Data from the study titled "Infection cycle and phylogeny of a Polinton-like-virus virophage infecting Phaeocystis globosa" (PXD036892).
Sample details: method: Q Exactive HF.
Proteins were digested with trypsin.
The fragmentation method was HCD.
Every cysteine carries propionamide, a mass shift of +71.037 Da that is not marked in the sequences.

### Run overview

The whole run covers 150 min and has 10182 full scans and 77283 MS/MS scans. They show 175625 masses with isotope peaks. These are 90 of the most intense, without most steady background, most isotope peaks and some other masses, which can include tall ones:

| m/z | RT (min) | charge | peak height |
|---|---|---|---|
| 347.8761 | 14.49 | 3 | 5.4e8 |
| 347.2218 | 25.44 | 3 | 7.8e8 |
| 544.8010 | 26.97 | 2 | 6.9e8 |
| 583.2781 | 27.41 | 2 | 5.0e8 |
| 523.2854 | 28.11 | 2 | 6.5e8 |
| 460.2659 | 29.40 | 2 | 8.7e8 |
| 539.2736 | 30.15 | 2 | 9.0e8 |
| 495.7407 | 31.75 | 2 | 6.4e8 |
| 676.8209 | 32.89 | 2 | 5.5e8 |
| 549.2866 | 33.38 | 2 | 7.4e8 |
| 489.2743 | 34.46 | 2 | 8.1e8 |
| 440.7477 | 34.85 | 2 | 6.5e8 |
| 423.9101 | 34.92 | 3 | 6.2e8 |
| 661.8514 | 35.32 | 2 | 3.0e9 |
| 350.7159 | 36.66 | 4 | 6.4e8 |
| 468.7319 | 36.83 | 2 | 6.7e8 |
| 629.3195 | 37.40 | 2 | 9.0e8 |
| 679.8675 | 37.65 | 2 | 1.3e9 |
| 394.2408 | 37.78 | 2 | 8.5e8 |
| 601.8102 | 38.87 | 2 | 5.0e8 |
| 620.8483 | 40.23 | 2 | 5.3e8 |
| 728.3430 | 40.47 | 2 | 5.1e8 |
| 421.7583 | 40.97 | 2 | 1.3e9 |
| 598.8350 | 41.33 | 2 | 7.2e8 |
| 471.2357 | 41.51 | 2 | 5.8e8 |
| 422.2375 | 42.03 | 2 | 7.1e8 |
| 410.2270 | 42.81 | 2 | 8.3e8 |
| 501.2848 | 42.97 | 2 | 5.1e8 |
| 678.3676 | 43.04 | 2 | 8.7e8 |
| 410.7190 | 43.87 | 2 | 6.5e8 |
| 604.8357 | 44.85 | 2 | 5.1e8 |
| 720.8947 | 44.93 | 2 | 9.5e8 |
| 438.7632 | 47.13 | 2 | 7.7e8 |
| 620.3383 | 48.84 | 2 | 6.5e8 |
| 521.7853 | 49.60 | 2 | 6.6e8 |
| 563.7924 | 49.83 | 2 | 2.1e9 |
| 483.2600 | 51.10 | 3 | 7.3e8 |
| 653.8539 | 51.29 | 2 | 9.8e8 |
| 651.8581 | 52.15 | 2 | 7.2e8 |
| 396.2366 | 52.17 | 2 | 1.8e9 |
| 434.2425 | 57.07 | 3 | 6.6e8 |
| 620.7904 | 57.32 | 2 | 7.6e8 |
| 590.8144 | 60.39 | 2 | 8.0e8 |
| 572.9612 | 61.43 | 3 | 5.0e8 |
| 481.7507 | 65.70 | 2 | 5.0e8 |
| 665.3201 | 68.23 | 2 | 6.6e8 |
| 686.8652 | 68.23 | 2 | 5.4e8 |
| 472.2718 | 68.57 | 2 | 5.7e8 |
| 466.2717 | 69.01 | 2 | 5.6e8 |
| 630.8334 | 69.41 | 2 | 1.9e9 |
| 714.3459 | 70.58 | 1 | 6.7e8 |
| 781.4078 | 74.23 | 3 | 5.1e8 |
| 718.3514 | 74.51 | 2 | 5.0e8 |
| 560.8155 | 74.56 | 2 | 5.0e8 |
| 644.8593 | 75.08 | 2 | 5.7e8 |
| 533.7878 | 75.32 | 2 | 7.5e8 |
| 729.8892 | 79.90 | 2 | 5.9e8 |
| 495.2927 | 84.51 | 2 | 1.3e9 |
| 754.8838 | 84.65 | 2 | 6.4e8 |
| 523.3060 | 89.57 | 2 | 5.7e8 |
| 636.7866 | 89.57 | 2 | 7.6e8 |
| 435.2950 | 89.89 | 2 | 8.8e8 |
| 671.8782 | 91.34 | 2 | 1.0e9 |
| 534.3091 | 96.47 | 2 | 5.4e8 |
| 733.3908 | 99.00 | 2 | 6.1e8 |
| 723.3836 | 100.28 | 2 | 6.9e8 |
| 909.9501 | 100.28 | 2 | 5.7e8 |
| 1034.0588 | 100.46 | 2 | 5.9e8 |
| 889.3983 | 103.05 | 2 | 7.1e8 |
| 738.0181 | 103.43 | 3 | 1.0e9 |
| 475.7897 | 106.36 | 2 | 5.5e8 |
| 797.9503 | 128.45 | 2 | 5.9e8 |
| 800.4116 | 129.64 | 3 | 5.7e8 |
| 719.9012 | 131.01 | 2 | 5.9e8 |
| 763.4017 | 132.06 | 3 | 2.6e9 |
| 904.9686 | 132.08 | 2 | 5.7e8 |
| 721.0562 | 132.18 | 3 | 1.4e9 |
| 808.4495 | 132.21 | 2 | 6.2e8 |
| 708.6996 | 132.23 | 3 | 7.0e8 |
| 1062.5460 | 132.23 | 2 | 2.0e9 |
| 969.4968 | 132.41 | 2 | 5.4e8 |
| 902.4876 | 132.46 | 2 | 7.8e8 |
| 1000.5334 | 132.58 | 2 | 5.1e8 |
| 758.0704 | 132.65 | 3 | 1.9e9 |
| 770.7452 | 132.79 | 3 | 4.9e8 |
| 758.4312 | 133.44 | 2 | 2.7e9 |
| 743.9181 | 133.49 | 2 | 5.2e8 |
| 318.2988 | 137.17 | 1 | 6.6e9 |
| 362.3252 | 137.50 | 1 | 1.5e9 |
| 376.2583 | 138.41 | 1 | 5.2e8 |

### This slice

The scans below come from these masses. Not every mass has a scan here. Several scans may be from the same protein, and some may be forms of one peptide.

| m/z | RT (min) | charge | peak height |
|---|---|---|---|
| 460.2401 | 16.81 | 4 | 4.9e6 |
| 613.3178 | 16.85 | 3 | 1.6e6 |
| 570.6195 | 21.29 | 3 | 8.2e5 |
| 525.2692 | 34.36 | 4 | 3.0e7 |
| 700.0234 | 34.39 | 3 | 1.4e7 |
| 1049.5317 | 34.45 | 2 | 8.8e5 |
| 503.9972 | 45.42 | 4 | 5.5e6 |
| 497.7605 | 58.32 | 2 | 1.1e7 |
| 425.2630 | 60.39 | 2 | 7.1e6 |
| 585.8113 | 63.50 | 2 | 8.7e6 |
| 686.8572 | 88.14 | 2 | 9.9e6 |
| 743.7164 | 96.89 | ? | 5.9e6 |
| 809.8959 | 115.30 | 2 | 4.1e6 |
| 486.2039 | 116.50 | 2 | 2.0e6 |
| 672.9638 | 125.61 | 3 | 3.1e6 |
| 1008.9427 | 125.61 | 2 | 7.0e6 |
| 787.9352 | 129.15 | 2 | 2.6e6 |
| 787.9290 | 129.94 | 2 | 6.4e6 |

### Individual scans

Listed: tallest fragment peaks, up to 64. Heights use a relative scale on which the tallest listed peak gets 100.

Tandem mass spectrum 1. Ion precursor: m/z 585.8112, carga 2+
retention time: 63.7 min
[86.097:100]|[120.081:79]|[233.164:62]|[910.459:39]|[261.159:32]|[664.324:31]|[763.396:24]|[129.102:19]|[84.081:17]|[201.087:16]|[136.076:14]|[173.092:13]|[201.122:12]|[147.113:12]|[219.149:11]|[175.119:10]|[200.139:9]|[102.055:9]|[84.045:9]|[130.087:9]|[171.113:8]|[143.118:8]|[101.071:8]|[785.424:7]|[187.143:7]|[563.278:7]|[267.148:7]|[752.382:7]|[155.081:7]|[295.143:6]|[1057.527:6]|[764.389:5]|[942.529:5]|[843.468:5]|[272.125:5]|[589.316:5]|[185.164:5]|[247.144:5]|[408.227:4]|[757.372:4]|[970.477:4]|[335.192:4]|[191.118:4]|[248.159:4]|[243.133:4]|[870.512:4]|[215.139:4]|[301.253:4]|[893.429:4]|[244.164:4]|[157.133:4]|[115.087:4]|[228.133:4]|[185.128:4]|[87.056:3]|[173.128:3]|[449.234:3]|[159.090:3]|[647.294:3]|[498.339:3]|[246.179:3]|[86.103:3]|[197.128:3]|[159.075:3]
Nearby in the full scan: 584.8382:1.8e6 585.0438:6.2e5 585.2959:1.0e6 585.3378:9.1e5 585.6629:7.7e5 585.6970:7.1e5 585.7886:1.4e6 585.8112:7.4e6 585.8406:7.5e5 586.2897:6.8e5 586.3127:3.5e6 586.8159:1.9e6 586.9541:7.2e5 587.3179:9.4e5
Peak annotations:
- 147.113: y1 +K
- 248.159: y2 +T
- 335.192: y3 +S
- 449.234: y4 +N
- 563.278: y5 +N
- 664.324: y6 +T
- 763.396: y7 +V
- 910.459: y8 +F
- 1057.527: y9 +F
- 261.159: b2 +IF
- 408.227: b3 +F
- 129.102: y1-H2O
- 130.087: y1-NH3
- 647.294: y6-NH3
- 893.429: y8-NH3
- 233.164: a2
- 173.128: VT-CO internal
- 201.122: VT internal
- 219.149: FV-CO internal
- 247.144: FV internal
- 267.148: FF-CO internal
- 295.143: FF internal
- 84.081: Imm-K-NH3
- 86.097: Imm-L/I
- 87.056: Imm-N
- 120.081: Imm-F
Assignment: IFFVTNNSTK
Certainty: 0.99

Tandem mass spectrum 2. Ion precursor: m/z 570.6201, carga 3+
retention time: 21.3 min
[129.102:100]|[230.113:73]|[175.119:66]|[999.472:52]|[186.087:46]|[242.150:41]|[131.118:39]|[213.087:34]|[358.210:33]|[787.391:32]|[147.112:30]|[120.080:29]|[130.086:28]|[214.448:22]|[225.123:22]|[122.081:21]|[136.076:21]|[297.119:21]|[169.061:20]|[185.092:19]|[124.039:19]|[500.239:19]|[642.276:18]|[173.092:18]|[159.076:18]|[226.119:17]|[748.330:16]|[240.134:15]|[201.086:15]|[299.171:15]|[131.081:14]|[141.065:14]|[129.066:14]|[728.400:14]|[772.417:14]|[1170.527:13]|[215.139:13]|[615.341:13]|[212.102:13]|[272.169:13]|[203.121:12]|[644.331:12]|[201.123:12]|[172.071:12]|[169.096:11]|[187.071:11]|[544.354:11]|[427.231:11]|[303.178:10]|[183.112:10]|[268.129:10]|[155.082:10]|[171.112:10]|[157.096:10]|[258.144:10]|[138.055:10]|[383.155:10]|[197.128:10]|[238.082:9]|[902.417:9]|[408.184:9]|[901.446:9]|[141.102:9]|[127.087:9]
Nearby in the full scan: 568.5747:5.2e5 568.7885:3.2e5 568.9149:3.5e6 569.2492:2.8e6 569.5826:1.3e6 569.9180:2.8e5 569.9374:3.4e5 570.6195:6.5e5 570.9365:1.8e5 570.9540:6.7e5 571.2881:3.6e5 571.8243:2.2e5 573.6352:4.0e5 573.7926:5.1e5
Peak annotations:
- 147.112: y1 +K
- 131.081: y2 2+ +N
- 358.210: y3 +P
- 615.341: y5 +EK
- 787.391: y7 +GD
- 902.417: y8 +D
- 999.472: y9 +P
- 500.239: y9 2+
- 1170.527: y11 +GN
- 242.150: b2 +LQ
- 299.171: b3 +G
- 427.231: b4 +Q
- 129.102: y1-H2O
- 130.086: y1-NH3
- 225.123: b2-NH3
Assignment: LQGQIGNPDGDEKPNK
Certainty: 0.99

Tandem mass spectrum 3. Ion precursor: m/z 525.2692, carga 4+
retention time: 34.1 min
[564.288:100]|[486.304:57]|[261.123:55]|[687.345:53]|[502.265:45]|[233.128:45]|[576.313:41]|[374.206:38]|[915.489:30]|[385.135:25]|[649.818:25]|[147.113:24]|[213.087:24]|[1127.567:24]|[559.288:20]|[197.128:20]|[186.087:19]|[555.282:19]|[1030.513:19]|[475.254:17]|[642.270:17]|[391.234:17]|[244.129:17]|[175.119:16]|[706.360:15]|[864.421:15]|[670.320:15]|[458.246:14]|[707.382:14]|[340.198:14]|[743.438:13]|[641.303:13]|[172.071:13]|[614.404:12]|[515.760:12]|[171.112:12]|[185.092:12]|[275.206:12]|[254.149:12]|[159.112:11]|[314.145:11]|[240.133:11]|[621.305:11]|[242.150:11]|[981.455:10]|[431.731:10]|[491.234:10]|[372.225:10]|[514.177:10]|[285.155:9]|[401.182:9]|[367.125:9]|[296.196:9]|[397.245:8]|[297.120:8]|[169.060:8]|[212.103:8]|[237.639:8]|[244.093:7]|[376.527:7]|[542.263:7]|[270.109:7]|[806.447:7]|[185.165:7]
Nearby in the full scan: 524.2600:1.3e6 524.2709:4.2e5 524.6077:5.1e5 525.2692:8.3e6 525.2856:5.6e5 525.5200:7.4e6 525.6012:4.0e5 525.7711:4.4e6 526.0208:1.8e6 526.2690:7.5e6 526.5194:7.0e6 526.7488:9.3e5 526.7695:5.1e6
Peak annotations:
- 147.113: y1 +K
- 275.206: y2 +K
- 486.304: y4 +PN
- 614.404: y5 +K
- 743.438: y6 +E
- 372.225: y6 2+
- 915.489: y8 +GD
- 458.246: y8 2+
- 1030.513: y9 +D
- 515.760: y9 2+
- 1127.567: y10 +P
- 564.288: y10 2+
- 376.527: y10 3+
- 621.305: y11 2+ +N
- 649.818: y12 2+ +G
- 706.360: y13 2+ +I
- 261.123: b2 +PY
- 374.206: b3 +L
- 502.265: b4 +Q
- 559.288: b5 +G
- 687.345: b6 +Q
- 555.282: y10-H2O 2+
- 641.303: y12-NH3 2+
- 542.263: b5-NH3
- 670.320: b6-NH3
- 233.128: a2
- 171.112: IG internal
- 172.071: GN internal
- 185.092: PD-CO internal
- 186.087: QG internal
- 212.103: NP internal
- 213.087: PD internal
- 242.150: LQ internal
- 270.109: PDG internal
- 285.155: IGN internal
- 314.145: QGQ internal
- 340.198: KPN internal
- 385.135: PDGD internal
- 514.177: PDGDE internal
- 642.270: PDGDEK internal
Assignment: PYLQGQIGNPDGDEKPNKK
Certainty: 0.99

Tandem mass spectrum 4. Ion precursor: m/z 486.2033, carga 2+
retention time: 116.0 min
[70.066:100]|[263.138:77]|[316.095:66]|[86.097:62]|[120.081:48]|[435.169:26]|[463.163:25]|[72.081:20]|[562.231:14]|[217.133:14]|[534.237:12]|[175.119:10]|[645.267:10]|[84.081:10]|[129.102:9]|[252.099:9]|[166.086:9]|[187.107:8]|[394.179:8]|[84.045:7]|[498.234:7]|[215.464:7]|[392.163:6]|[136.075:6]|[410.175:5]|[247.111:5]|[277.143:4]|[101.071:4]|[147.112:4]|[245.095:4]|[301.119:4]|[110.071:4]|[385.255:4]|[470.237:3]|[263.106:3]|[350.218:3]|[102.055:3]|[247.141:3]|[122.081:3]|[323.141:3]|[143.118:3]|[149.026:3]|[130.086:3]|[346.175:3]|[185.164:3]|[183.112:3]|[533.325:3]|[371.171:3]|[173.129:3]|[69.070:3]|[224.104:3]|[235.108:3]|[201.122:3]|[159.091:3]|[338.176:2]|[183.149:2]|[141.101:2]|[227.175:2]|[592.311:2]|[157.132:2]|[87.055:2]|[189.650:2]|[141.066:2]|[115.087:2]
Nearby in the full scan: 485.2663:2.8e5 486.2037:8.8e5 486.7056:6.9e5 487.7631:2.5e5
Peak annotations: no ion series assigned
Assignment: none found

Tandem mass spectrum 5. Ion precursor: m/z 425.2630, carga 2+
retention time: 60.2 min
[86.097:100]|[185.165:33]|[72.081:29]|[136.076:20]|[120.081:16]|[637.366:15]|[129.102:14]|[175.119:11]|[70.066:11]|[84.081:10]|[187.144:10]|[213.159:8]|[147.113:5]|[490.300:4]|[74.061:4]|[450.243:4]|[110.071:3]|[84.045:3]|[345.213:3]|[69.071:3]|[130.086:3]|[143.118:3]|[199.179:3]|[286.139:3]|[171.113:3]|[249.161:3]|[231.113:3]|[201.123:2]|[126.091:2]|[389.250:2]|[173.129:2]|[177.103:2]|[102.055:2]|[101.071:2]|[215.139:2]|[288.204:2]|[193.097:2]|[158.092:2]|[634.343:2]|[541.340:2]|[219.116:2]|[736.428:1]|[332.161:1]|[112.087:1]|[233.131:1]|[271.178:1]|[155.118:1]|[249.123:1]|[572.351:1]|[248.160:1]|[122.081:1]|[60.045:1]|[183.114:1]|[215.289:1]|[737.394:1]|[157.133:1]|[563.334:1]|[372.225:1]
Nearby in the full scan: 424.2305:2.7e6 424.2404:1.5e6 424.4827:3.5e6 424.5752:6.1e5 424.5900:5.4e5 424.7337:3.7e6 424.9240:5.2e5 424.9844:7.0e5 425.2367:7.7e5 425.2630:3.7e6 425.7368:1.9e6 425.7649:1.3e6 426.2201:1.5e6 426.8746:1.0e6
Peak annotations:
- 175.119: y1 +R
- 288.204: y2 +I
- 389.250: y3 +T
- 490.300: y4 +T
- 637.366: y5 +F
- 736.428: y6 +V
- 213.159: b2 +IV
- 158.092: y1-NH3
- 271.178: y2-NH3
- 372.225: y3-NH3
- 185.165: a2
- 187.144: TI-CO internal
- 215.139: TI internal
- 231.113: FT-H2O internal
- 249.123: FT internal
- 72.081: Imm-V
- 74.061: Imm-T
- 86.097: Imm-L/I
- 112.087: Imm-R-NH3
- 120.081: Imm-F
Assignment: IVFTTIR
Certainty: 0.99

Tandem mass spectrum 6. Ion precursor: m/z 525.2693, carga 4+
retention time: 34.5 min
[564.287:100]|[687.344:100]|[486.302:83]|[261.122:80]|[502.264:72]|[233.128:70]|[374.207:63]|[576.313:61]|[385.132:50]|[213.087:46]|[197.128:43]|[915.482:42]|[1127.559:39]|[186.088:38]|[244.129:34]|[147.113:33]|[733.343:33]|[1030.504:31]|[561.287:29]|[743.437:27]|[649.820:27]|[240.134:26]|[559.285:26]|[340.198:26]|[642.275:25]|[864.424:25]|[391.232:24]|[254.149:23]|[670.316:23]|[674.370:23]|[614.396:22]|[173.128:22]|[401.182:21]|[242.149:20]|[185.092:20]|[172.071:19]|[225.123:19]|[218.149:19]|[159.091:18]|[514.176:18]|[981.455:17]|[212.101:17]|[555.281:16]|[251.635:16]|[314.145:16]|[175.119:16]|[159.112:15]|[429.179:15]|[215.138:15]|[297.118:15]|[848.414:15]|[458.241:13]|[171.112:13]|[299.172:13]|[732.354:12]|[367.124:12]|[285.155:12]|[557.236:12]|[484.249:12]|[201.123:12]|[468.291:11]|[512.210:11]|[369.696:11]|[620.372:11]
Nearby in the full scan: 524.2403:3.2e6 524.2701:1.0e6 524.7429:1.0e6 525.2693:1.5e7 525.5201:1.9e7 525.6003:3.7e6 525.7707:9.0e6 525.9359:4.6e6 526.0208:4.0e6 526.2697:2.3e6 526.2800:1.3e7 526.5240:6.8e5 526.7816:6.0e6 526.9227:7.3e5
The same precursor as scan 3 and at about the same time. Recurring here: that scan's y5, y6, y8, y8 2+, y9, y10, y10 2+ and y12 2+.
Peak annotations:
- 147.113: y1 +K
- 486.302: y4 +PNK
- 614.396: y5 +K
- 743.437: y6 +E
- 915.482: y8 +GD
- 458.241: y8 2+
- 1030.504: y9 +D
- 1127.559: y10 +P
- 564.287: y10 2+
- 649.820: y12 2+ +GN
- 261.122: b2 +PY
- 374.207: b3 +L
- 502.264: b4 +Q
- 559.285: b5 +G
- 687.344: b6 +Q
- 468.291: y4-H2O
- 555.281: y10-H2O 2+
- 484.249: b4-H2O
- 670.316: b6-NH3
- 233.128: a2
- 171.112: IG internal
- 172.071: GN internal
- 185.092: PD-CO internal
- 186.088: QG internal
- 212.101: NP internal
- 213.087: PD internal
- 242.149: LQ internal
- 285.155: IGN internal
- 299.172: LQG internal
- 314.145: QGQ internal
- 340.198: KPN internal
- 385.132: PDGD internal
- 514.176: PDGDE internal
- 642.275: PDGDEK internal
Assignment: PYLQGQIGNPDGDEKPNKK
Certainty: 0.99

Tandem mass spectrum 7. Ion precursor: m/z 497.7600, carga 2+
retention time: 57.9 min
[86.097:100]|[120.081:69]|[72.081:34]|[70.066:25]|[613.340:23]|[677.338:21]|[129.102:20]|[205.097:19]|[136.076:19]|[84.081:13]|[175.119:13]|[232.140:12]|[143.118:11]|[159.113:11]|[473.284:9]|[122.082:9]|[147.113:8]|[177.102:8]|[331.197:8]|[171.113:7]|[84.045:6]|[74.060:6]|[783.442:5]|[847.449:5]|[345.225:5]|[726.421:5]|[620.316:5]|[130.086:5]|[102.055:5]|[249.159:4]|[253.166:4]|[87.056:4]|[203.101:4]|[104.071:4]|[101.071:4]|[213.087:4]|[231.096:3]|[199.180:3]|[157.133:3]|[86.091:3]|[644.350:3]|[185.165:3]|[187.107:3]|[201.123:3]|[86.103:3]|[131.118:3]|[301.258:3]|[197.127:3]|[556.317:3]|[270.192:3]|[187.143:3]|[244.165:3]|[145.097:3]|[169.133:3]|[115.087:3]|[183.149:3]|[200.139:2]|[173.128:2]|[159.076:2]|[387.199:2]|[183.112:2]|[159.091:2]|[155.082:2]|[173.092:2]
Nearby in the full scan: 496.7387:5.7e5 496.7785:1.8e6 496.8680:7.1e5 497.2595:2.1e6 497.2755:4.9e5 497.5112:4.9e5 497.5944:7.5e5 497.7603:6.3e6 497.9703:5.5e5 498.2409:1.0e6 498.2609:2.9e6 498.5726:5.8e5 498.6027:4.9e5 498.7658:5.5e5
Peak annotations:
- 175.119: y1 +R
- 232.140: y2 +G
- 345.225: y3 +L
- 473.284: y4 +Q
- 620.316: y5 +M[Oxidation]
- 677.338: y6 +G
- 847.449: y8 +GL
- 205.097: b2 +FG
- 556.317: y5-CH4SO
- 613.340: y6-CH4SO
- 726.421: y7-CH4SO
- 387.199: y7-NH3 2+
- 783.442: y8-CH4SO
- 177.102: a2
- 143.118: GL-CO internal
- 171.113: GL internal
- 84.045: Imm-Q-NH3
- 86.097: Imm-L/I
- 101.071: Imm-Q
- 120.081: Imm-F
Assignment: FGLGM[Oxidation]QLGR
Certainty: 0.99

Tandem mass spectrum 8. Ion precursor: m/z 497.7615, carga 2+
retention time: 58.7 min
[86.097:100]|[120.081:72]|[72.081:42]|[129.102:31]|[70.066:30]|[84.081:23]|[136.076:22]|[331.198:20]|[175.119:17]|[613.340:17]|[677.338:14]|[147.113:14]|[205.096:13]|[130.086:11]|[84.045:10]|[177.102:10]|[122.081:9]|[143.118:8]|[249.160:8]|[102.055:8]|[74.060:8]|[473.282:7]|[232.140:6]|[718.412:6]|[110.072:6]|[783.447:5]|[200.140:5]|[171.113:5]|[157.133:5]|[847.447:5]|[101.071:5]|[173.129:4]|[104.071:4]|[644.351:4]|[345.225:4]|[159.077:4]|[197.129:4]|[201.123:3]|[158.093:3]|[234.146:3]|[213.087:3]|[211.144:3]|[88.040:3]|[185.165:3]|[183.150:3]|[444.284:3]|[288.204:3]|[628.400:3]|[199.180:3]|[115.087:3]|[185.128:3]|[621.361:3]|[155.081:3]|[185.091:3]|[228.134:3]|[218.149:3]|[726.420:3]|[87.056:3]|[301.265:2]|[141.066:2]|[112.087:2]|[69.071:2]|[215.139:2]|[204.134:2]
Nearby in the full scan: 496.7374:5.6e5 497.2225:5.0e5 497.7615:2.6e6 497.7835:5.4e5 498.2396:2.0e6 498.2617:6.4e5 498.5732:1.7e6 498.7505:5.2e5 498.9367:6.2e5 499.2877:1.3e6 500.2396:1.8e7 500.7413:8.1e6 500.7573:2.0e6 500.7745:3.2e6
The same precursor as scan 7. Recurring here: scan 7's b2, y1, y2, y3, y4, y6 and y8.
Peak annotations:
- 175.119: y1 +R
- 232.140: y2 +G
- 345.225: y3 +L
- 473.282: y4 +Q
- 677.338: y6 +GM[Oxidation]
- 847.447: y8 +GL
- 205.096: b2 +FG
- 158.093: y1-NH3
- 613.340: y6-CH4SO
- 726.420: y7-CH4SO
- 783.447: y8-CH4SO
- 177.102: a2
- 228.134: GLG internal
- 84.045: Imm-Q-NH3
- 86.097: Imm-L/I
- 101.071: Imm-Q
- 112.087: Imm-R-NH3
- 120.081: Imm-F
Assignment: FGLGM[Oxidation]QLGR
Certainty: 0.99

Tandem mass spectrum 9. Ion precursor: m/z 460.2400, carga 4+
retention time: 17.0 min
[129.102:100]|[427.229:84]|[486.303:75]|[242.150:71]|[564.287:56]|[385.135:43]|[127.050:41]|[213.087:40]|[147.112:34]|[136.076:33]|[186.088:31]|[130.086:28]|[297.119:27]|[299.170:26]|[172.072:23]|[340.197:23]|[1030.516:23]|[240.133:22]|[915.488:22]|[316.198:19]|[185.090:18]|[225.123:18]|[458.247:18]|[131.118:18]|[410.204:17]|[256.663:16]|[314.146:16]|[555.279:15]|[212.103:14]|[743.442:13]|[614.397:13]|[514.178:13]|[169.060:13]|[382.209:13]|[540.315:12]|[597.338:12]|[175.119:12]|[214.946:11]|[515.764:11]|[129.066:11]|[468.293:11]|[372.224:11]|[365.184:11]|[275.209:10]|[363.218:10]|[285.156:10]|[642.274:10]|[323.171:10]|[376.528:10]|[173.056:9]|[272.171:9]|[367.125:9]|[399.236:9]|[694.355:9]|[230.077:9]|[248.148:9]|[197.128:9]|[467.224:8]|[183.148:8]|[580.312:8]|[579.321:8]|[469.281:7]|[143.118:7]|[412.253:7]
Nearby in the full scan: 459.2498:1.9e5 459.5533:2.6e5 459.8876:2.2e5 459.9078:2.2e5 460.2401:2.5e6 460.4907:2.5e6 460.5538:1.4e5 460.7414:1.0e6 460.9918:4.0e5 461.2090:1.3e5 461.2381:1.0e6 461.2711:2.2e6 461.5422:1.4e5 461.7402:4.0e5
Relative to scan 2, the neutral mass is about 128.09 Da heavier. The peaks in common include that scan's b2, b3, b4 and y1. Moved by the same mass, divided by the ion's charge: scan 2's y3 to 486.303 (y4 here), y5 to 743.442 (y6 here), y7 to 915.488 (y8 here), y8 to 1030.516 (y9 here), y9 2+ to 564.287 (y10 2+ here).
Peak annotations:
- 147.112: y1 +K
- 275.209: y2 +K
- 486.303: y4 +PN
- 614.397: y5 +K
- 743.442: y6 +E
- 372.224: y6 2+
- 915.488: y8 +GD
- 458.247: y8 2+
- 1030.516: y9 +D
- 515.764: y9 2+
- 564.287: y10 2+ +P
- 376.528: y10 3+
- 242.150: b2 +LQ
- 299.170: b3 +G
- 427.229: b4 +Q
- 540.315: b5 +I
- 597.338: b6 +G
- 129.102: y1-H2O
- 130.086: y1-NH3
- 468.293: y4-H2O
- 469.281: y4-NH3
- 363.218: y6-H2O 2+
- 555.279: y10-H2O 2+
- 225.123: b2-NH3
- 410.204: b4-NH3
- 579.321: b6-H2O
- 580.312: b6-NH3
- 694.355: b7-NH3
- 399.236: a4
- 172.072: GN internal
- 173.056: DG internal
- 185.090: PD-CO internal
- 186.088: QG internal
- 212.103: NP internal
- 213.087: PD internal
- 285.156: IGN internal
- 314.146: QGQ internal
- 340.197: KPN internal
- 382.209: IGNP internal
- 385.135: PDGD internal
- 514.178: PDGDE internal
- 642.274: PDGDEK internal
Assignment: LQGQIGNPDGDEKPNKK
Certainty: 0.99

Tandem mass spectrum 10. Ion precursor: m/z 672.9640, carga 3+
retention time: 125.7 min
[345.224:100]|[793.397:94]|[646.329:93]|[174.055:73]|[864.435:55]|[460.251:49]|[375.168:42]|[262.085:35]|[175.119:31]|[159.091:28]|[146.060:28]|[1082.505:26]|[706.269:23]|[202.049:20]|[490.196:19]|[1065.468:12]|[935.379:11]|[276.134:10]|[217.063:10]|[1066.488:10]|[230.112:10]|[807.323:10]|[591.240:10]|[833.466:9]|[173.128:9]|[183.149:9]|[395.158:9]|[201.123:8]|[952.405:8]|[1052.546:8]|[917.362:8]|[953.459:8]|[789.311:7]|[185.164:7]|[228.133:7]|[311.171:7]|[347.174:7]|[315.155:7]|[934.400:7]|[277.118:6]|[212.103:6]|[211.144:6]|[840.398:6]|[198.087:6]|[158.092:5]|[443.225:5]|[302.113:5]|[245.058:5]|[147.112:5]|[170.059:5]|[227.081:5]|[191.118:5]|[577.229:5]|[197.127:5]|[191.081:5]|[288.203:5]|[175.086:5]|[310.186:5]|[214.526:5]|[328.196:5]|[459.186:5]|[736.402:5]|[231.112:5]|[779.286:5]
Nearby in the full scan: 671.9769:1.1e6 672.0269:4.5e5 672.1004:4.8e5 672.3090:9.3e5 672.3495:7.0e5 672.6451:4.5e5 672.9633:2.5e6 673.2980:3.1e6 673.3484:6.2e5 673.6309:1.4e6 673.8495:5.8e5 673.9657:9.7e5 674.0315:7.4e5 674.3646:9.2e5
Peak annotations:
- 175.119: y1 +R
- 288.203: y2 +L
- 345.224: y3 +G
- 460.251: y4 +D
- 646.329: y5 +W
- 793.397: y6 +F
- 864.435: y7 +A
- 1082.505: y8 +W[Dioxidation]
- 262.085: b2 +M[Oxidation]N
- 375.168: b3 +I
- 490.196: b4 +D
- 591.240: b5 +T
- 706.269: b6 +D
- 807.323: b7 +T
- 935.379: b8 +Q
- 158.092: y1-NH3
- 328.196: y3-NH3
- 443.225: y4-NH3
- 315.155: y5-NH3 2+
- 1065.468: y8-NH3
- 198.087: b2-CH4SO
- 245.058: b2-NH3
- 311.171: b3-CH4SO
- 789.311: b7-H2O
- 917.362: b8-H2O
- 347.174: a3
- 212.103: TQ-H2O internal
- 228.133: NI internal
- 230.112: TQ internal
- 302.113: WD internal
- 159.091: Imm-W
Assignment: M[Oxidation]NIDTDTQW[Dioxidation]AFWDGLR
Certainty: 0.90

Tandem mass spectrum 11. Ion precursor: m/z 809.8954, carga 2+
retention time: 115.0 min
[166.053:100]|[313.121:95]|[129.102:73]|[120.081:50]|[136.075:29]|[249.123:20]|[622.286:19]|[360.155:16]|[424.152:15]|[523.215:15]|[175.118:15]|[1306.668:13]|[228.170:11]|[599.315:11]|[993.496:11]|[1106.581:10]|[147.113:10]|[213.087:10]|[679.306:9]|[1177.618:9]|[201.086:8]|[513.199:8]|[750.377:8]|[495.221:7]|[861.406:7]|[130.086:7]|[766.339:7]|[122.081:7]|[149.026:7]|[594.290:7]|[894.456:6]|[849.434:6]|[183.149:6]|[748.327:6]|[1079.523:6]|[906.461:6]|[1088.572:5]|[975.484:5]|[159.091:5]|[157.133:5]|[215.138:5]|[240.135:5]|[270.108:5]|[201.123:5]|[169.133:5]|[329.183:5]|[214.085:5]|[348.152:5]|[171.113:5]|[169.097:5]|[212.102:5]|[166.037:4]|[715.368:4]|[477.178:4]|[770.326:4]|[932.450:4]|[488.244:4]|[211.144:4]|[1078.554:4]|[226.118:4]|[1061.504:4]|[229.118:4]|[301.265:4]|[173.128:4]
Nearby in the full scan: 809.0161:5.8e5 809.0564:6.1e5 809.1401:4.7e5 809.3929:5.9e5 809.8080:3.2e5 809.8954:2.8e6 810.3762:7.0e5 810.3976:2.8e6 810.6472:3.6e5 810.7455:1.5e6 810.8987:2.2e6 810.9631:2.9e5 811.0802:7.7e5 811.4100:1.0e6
Peak annotations:
- 166.053: y1 +M[Oxidation]
- 313.121: y2 +F
- 513.199: y4 +AE
- 770.326: y7 +GSI
- 228.170: b2 +VK
- 750.377: b6
- 849.434: b7 +V
- 906.461: b8 +G
- 993.496: b9 +S
- 1106.581: b10 +I
- 1177.618: b11 +A
- 1306.668: b12 +E
- 249.123: y2-CH4SO
- 424.152: y3-H2O
- 211.144: b2-NH3
- 975.484: b9-H2O
- 488.244: b9-H2O 2+
- 1088.572: b10-H2O
- 173.128: SI-CO internal
- 201.086: AE internal
- 201.123: SI internal
- 213.087: PD internal
- 329.183: GSIA internal
- 348.152: AEF internal
- 360.155: PDF internal
- 523.215: PDFY internal
- 622.286: PDFYV internal
- 679.306: PDFYVG internal
- 120.081: Imm-F
- 136.075: Imm-Y
Assignment: VKPDFYVGSIAEFM[Oxidation]
Certainty: 0.99

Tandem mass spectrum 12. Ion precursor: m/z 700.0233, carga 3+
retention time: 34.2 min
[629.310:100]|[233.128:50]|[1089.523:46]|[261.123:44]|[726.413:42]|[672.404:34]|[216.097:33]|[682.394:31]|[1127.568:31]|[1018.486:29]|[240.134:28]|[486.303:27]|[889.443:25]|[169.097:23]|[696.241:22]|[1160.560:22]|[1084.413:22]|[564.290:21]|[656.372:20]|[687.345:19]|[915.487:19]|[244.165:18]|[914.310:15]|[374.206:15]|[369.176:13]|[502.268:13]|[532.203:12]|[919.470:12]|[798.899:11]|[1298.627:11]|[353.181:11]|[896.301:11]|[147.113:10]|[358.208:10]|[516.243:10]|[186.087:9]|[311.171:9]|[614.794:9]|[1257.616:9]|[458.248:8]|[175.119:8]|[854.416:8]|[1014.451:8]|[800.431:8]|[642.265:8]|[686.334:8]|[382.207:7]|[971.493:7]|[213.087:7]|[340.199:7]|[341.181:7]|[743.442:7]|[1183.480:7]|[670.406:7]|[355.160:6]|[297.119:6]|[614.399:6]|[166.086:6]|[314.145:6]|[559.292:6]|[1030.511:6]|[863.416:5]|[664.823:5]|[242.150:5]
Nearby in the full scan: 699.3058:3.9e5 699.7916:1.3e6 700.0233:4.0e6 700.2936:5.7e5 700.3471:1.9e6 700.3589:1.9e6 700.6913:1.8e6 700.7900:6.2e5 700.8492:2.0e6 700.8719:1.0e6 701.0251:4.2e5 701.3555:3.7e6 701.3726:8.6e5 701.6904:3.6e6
The same neutral mass as scan 6, at another charge and at about the same time. Shared peaks include scan 6's y4, y5, y6, y8, y8 2+, y9, y10 and y10 2+.
Peak annotations:
- 147.113: y1 +K
- 486.303: y4 +PNK
- 614.399: y5 +K
- 743.442: y6 +E
- 915.487: y8 +GD
- 458.248: y8 2+
- 1030.511: y9 +D
- 1127.568: y10 +P
- 564.290: y10 2+
- 1298.627: y12 +GN
- 798.899: y15 2+ +GQI
- 919.470: y17 2+ +LQ
- 261.123: b2 +PY
- 374.206: b3 +L
- 502.268: b4 +Q
- 559.292: b5 +G
- 687.345: b6 +Q
- 800.431: b7 +I
- 971.493: b9 +GN
- 726.413: y6-NH3
- 854.416: y16-NH3 2+
- 233.128: a2
- 314.145: QGQ internal
- 340.199: KPN internal
- 382.207: IGNP internal
Assignment: PYLQGQIGNPDGDEKPNKK
Certainty: 0.99

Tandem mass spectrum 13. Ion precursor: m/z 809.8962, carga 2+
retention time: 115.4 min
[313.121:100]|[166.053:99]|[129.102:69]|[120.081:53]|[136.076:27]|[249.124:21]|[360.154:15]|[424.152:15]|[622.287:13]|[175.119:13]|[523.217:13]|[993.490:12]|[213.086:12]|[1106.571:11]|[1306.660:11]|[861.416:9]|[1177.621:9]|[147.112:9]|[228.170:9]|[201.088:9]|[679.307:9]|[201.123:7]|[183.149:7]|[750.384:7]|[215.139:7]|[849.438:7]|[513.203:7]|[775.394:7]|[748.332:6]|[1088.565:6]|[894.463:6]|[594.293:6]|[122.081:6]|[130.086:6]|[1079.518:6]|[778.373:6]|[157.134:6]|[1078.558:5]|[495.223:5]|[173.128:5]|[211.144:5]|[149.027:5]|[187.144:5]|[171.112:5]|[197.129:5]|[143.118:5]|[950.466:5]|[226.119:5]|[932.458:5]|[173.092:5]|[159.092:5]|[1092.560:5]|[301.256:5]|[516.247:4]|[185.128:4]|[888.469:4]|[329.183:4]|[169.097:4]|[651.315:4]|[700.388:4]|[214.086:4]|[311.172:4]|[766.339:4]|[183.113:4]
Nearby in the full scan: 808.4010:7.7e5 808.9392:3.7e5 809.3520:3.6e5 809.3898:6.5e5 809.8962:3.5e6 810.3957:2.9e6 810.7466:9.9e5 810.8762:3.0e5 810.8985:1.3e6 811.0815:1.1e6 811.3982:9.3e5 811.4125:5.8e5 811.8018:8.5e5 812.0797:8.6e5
The same precursor as scan 11 and at about the same time. Shared peaks include scan 11's b7, b9, b10, b11, b12, y1, y2 and y4.
Peak annotations:
- 166.053: y1 +M[Oxidation]
- 313.121: y2 +F
- 513.203: y4 +AE
- 228.170: b2 +VK
- 750.384: b6
- 849.438: b7 +V
- 993.490: b9 +GS
- 1106.571: b10 +I
- 1177.621: b11 +A
- 1306.660: b12 +E
- 249.124: y2-CH4SO
- 424.152: y3-H2O
- 211.144: b2-NH3
- 888.469: b8-H2O
- 1088.565: b10-H2O
- 157.134: IA-CO internal
- 173.092: AE-CO internal
- 173.128: SI-CO internal
- 183.113: SI-H2O internal
- 185.128: IA internal
- 201.088: AE internal
- 201.123: SI internal
- 213.086: PD internal
- 329.183: GSIA internal
- 360.154: PDF internal
- 523.217: PDFY internal
- 622.287: PDFYV internal
- 679.307: PDFYVG internal
- 120.081: Imm-F
- 136.076: Imm-Y
Assignment: VKPDFYVGSIAEFM[Oxidation]
Certainty: 0.99

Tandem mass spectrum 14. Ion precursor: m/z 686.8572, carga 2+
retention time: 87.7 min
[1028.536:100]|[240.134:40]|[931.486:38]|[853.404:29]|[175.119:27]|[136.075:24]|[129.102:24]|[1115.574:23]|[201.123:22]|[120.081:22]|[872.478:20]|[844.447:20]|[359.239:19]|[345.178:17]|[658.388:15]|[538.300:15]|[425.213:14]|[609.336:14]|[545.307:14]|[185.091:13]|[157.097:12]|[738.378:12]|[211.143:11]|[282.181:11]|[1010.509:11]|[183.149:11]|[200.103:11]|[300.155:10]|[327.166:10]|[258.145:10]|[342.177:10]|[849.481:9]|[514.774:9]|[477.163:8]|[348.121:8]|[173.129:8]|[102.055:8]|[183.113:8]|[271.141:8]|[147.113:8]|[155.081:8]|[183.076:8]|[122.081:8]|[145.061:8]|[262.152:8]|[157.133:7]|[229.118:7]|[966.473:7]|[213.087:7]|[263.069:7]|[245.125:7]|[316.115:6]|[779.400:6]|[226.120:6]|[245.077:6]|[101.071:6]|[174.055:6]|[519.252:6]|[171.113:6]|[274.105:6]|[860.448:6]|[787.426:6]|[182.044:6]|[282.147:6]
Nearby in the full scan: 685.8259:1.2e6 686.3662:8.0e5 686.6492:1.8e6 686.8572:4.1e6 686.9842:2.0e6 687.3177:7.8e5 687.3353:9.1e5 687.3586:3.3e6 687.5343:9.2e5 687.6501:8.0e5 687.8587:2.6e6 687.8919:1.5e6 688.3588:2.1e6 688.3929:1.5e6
Peak annotations:
- 175.119: y1 +R
- 359.239: y3 +AL
- 545.307: y5 +AD
- 658.388: y6 +L
- 787.426: y7 +E
- 844.447: y8 +G
- 931.486: y9 +S
- 1028.536: y10 +P
- 514.774: y10 2+
- 1115.574: y11 +S
- 145.061: b2 +GS
- 258.145: b3 +L
- 345.178: b4 +S
- 1010.509: y10-H2O
- 240.134: b3-H2O
- 327.166: b4-H2O
- 157.097: SP-CO internal
- 173.129: SL-CO internal
- 183.113: SL-H2O internal
- 185.091: SP internal
- 201.123: SL internal
- 274.105: SGE internal
- 282.147: GEL-H2O internal
- 300.155: GEL internal
- 102.055: Imm-E
Assignment: GSLSPSGELADALR
Certainty: 0.99

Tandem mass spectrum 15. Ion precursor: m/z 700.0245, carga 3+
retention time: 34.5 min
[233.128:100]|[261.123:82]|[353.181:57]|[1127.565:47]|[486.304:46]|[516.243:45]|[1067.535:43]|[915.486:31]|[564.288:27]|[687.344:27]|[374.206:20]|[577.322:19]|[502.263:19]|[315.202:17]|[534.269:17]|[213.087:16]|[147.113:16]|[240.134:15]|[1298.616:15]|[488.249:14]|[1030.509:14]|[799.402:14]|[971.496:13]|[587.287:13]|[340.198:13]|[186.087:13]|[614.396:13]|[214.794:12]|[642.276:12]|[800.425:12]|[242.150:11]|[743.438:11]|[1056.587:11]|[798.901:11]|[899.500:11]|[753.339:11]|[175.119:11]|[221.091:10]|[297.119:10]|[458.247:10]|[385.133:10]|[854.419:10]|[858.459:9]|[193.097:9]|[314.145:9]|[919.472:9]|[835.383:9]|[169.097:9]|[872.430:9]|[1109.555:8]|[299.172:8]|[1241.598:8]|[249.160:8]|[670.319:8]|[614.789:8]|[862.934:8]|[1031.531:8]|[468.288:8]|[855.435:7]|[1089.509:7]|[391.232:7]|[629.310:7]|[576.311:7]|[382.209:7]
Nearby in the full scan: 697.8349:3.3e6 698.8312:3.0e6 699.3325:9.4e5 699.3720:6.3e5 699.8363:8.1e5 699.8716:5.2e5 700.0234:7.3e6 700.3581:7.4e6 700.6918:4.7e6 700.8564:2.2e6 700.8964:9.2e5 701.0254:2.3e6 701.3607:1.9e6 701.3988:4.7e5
The same neutral mass as scan 6, at another charge and at about the same time. Recurring here: scan 6's y4, y5, y6, y8, y8 2+, y9, y10 and y10 2+.
Peak annotations:
- 147.113: y1 +K
- 486.304: y4 +PNK
- 614.396: y5 +K
- 743.438: y6 +E
- 858.459: y7 +D
- 915.486: y8 +G
- 458.247: y8 2+
- 1030.509: y9 +D
- 1127.565: y10 +P
- 564.288: y10 2+
- 1241.598: y11 +N
- 1298.616: y12 +G
- 798.901: y15 2+ +GQI
- 862.934: y16 2+ +Q
- 919.472: y17 2+ +L
- 261.123: b2 +PY
- 374.206: b3 +L
- 502.263: b4 +Q
- 687.344: b6 +GQ
- 800.425: b7 +I
- 971.496: b9 +GN
- 468.288: y4-H2O
- 1109.555: y10-H2O
- 854.419: y16-NH3 2+
- 670.319: b6-NH3
- 233.128: a2
- 186.087: QG internal
- 213.087: PD internal
- 242.150: LQ internal
- 299.172: LQG internal
- 314.145: QGQ internal
- 340.198: KPN internal
- 382.209: IGNP internal
- 385.133: PDGD internal
- 799.402: y15 2+ 13C
Assignment: PYLQGQIGNPDGDEKPNKK
Certainty: 0.99

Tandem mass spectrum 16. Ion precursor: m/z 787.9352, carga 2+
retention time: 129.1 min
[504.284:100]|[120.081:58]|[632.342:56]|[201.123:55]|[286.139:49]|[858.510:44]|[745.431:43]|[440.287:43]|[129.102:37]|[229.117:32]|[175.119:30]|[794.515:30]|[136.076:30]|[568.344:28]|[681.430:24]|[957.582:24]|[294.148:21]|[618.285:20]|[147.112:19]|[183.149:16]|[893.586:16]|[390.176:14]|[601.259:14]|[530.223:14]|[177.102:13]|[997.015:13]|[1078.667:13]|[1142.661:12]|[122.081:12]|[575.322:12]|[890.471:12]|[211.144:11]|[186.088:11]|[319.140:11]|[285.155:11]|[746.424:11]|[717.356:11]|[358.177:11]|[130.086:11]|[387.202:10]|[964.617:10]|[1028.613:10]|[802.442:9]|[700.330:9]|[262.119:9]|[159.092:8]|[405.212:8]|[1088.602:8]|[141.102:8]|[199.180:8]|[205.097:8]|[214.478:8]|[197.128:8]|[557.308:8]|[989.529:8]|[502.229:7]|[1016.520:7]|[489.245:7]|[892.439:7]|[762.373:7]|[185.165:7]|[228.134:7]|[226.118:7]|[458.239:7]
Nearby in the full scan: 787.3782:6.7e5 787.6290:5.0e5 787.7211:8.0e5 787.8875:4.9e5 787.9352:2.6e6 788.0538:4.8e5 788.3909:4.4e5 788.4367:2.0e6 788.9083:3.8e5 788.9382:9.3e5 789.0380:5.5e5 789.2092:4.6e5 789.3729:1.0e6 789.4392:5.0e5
Peak annotations:
- 147.112: y1 +K
- 294.148: y2 +M[Oxidation]
- 504.284: y4 +PL
- 575.322: y5 +A
- 632.342: y6 +G
- 745.431: y7 +L
- 858.510: y8 +I
- 957.582: y9 +V
- 1028.613: y10 +A
- 1142.661: y11 +N
- 229.117: b2 +DL
- 286.139: b3 +G
- 618.285: b6 +FNA
- 717.356: b7 +V
- 129.102: y1-H2O
- 130.086: y1-NH3
- 440.287: y4-CH4SO
- 568.344: y6-CH4SO
- 681.430: y7-CH4SO
- 794.515: y8-CH4SO
- 964.617: y10-CH4SO
- 530.223: b5-NH3
- 601.259: b6-NH3
- 700.330: b7-NH3
- 201.123: a2
- 177.102: GF-CO internal
- 183.149: PL-CO internal
- 186.088: NA internal
- 205.097: GF internal
- 211.144: PL internal
- 226.118: GAP internal
- 262.119: FN internal
- 285.155: NAV internal
- 319.140: GFN internal
- 358.177: PLM[Oxidation] internal
- 390.176: GFNA internal
- 120.081: Imm-F
Assignment: DLGFNAVILGAPLM[Oxidation]K
Certainty: 0.99

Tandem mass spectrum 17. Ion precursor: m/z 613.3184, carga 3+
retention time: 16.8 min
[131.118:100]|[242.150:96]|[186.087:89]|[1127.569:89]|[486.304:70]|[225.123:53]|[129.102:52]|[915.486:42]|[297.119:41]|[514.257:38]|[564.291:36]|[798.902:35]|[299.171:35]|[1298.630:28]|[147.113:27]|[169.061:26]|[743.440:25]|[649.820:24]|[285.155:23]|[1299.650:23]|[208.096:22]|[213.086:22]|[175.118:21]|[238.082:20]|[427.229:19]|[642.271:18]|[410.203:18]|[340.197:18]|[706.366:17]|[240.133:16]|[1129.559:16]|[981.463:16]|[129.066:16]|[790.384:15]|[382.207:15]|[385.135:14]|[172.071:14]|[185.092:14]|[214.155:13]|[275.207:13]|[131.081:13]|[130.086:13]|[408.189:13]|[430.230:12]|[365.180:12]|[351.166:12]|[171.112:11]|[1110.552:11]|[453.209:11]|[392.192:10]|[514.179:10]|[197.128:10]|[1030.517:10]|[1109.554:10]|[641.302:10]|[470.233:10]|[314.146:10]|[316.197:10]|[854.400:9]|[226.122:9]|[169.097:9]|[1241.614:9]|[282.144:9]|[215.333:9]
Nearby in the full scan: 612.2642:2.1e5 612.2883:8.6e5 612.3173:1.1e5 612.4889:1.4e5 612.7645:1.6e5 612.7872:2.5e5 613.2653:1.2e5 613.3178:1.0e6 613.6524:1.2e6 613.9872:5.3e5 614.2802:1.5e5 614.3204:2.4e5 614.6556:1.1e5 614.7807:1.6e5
Same neutral mass as scan 9, at another charge and at about the same time. Recurring here: scan 9's b4, y1, y2, y4, y6, y8, y9 and y10 2+.
Peak annotations:
- 147.113: y1 +K
- 275.207: y2 +K
- 486.304: y4 +PN
- 743.440: y6 +EK
- 915.486: y8 +GD
- 1030.517: y9 +D
- 1127.569: y10 +P
- 564.291: y10 2+
- 1241.614: y11 +N
- 1298.630: y12 +G
- 649.820: y12 2+
- 706.366: y13 2+ +I
- 798.902: y15 2+ +GQ
- 242.150: b2 +LQ
- 299.171: b3 +G
- 427.229: b4 +Q
- 129.102: y1-H2O
- 130.086: y1-NH3
- 1109.554: y10-H2O
- 1110.552: y10-NH3
- 641.302: y12-NH3 2+
- 790.384: y15-NH3 2+
- 225.123: b2-NH3
- 282.144: b3-NH3
- 410.203: b4-NH3
- 214.155: a2
- 171.112: IG internal
- 172.071: GN internal
- 185.092: PD-CO internal
- 186.087: QG internal
- 213.086: PD internal
- 285.155: IGN internal
- 314.146: QGQ internal
- 340.197: KPN internal
- 382.207: IGNP internal
- 385.135: PDGD internal
- 514.179: PDGDE internal
- 642.271: PDGDEK internal
Assignment: LQGQIGNPDGDEKPNKK
Certainty: 0.99

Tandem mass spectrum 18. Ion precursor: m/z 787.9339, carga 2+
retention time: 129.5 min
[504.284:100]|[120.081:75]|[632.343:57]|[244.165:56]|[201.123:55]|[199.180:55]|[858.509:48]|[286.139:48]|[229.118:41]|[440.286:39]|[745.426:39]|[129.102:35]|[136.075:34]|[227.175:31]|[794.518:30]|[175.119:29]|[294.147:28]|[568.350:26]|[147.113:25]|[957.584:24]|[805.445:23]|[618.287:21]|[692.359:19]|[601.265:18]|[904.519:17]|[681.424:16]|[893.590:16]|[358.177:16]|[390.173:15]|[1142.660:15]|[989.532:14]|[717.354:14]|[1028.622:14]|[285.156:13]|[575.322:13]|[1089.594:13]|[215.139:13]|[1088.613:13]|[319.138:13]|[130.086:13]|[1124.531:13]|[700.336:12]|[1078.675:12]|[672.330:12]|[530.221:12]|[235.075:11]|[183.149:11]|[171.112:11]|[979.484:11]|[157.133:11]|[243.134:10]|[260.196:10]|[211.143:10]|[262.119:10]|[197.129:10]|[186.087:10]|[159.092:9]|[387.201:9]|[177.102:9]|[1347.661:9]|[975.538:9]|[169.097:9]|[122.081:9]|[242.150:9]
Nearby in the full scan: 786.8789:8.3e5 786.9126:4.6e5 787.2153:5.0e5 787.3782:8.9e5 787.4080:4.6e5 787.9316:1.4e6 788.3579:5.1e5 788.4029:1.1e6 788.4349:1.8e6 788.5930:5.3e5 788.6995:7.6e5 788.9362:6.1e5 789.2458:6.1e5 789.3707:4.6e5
The same precursor as scan 16 and at about the same time. Recurring here: that scan's y4, y5, y6, y7, y8, y9, y10 and y11.
Peak annotations:
- 147.113: y1 +K
- 294.147: y2 +M[Oxidation]
- 504.284: y4 +PL
- 575.322: y5 +A
- 632.343: y6 +G
- 745.426: y7 +L
- 858.509: y8 +I
- 957.584: y9 +V
- 1028.622: y10 +A
- 1142.660: y11 +N
- 229.118: b2 +DL
- 286.139: b3 +G
- 618.287: b6 +FNA
- 717.354: b7 +V
- 129.102: y1-H2O
- 130.086: y1-NH3
- 440.286: y4-CH4SO
- 681.424: y7-CH4SO
- 530.221: b5-NH3
- 601.265: b6-NH3
- 201.123: a2
- 169.097: AP internal
- 171.112: LG internal
- 183.149: PL-CO internal
- 186.087: NA internal
- 199.180: IL-CO internal
- 211.143: PL internal
- 227.175: IL internal
- 242.150: LGA internal
- 262.119: FN internal
- 285.156: NAV internal
- 319.138: GFN internal
- 358.177: PLM[Oxidation] internal
- 390.173: GFNA internal
- 120.081: Imm-F
Assignment: DLGFNAVILGAPLM[Oxidation]K
Certainty: 0.99

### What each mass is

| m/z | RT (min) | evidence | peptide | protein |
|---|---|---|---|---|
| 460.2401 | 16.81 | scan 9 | LQGQIGNPDGDEKPNKK | fructose-bisphosphate aldolase (A0A7S0HSB2) |
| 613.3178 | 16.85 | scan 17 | LQGQIGNPDGDEKPNKK | fructose-bisphosphate aldolase (A0A7S0HSB2) |
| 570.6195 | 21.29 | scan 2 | LQGQIGNPDGDEKPNK | fructose-bisphosphate aldolase (A0A7S0HSB2) |
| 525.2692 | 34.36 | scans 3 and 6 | PYLQGQIGNPDGDEKPNKK | fructose-bisphosphate aldolase (A0A7S0HSB2) |
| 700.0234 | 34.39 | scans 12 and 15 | PYLQGQIGNPDGDEKPNKK | fructose-bisphosphate aldolase (A0A7S0HSB2) |
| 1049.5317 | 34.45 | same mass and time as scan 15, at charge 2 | PYLQGQIGNPDGDEKPNKK | fructose-bisphosphate aldolase (A0A7S0HSB2) |
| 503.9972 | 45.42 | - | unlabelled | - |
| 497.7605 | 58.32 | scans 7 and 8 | FGLGM[Oxidation]QLGR | indole-3-glycerol-phosphate synthase (A0A7S0NGD6) |
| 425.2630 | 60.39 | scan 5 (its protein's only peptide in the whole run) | IVFTTIR | Uncharacterized protein (A0A7S0EZU7) (rests on one peptide) |
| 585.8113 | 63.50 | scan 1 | IFFVTNNSTK | Phosphoglycolate phosphatase (A0A7S0EXH5) |
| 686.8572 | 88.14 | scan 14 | GSLSPSGELADALR | indole-3-glycerol-phosphate synthase (A0A7S0NGD6) |
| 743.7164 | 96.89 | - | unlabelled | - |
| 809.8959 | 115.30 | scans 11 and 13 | VKPDFYVGSIAEFM[Oxidation] | Phosphoglycolate phosphatase (A0A7S0EXH5) |
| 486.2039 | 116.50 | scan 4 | unlabelled | - |
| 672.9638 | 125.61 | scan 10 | M[Oxidation]NIDTDTQW[Dioxidation]AFWDGLR | fructose-bisphosphate aldolase (A0A7S0HSB2) |
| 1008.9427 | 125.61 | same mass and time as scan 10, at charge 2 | M[Oxidation]NIDTDTQW[Dioxidation]AFWDGLR | fructose-bisphosphate aldolase (A0A7S0HSB2) |
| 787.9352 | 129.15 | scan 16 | DLGFNAVILGAPLM[Oxidation]K | indole-3-glycerol-phosphate synthase (A0A7S0NGD6) |
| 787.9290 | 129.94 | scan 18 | DLGFNAVILGAPLM[Oxidation]K | indole-3-glycerol-phosphate synthase (A0A7S0NGD6) |

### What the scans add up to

- Scans 1, 11 and 13: 2 peptides of Phosphoglycolate phosphatase (PANT1444_LOCUS13062, A0A7S0EXH5, Phaeocystis antarctica). These scans cover residues 121-130 and 350-363 of its 363 residues.
- Scans 2, 3, 6, 9, 10, 12, 15 and 17: 4 peptides of fructose-bisphosphate aldolase (PANT1444_LOCUS12377, A0A7S0HSB2, Phaeocystis antarctica). These scans cover residues 321-336 and 344-362 of its 394 residues.
- Scans 7, 8, 14, 16 and 18: 3 peptides of indole-3-glycerol-phosphate synthase (PANT1444_LOCUS21489, A0A7S0NGD6, Phaeocystis antarctica). These scans cover residues 113-126, 317-331 and 355-363 of its 376 residues.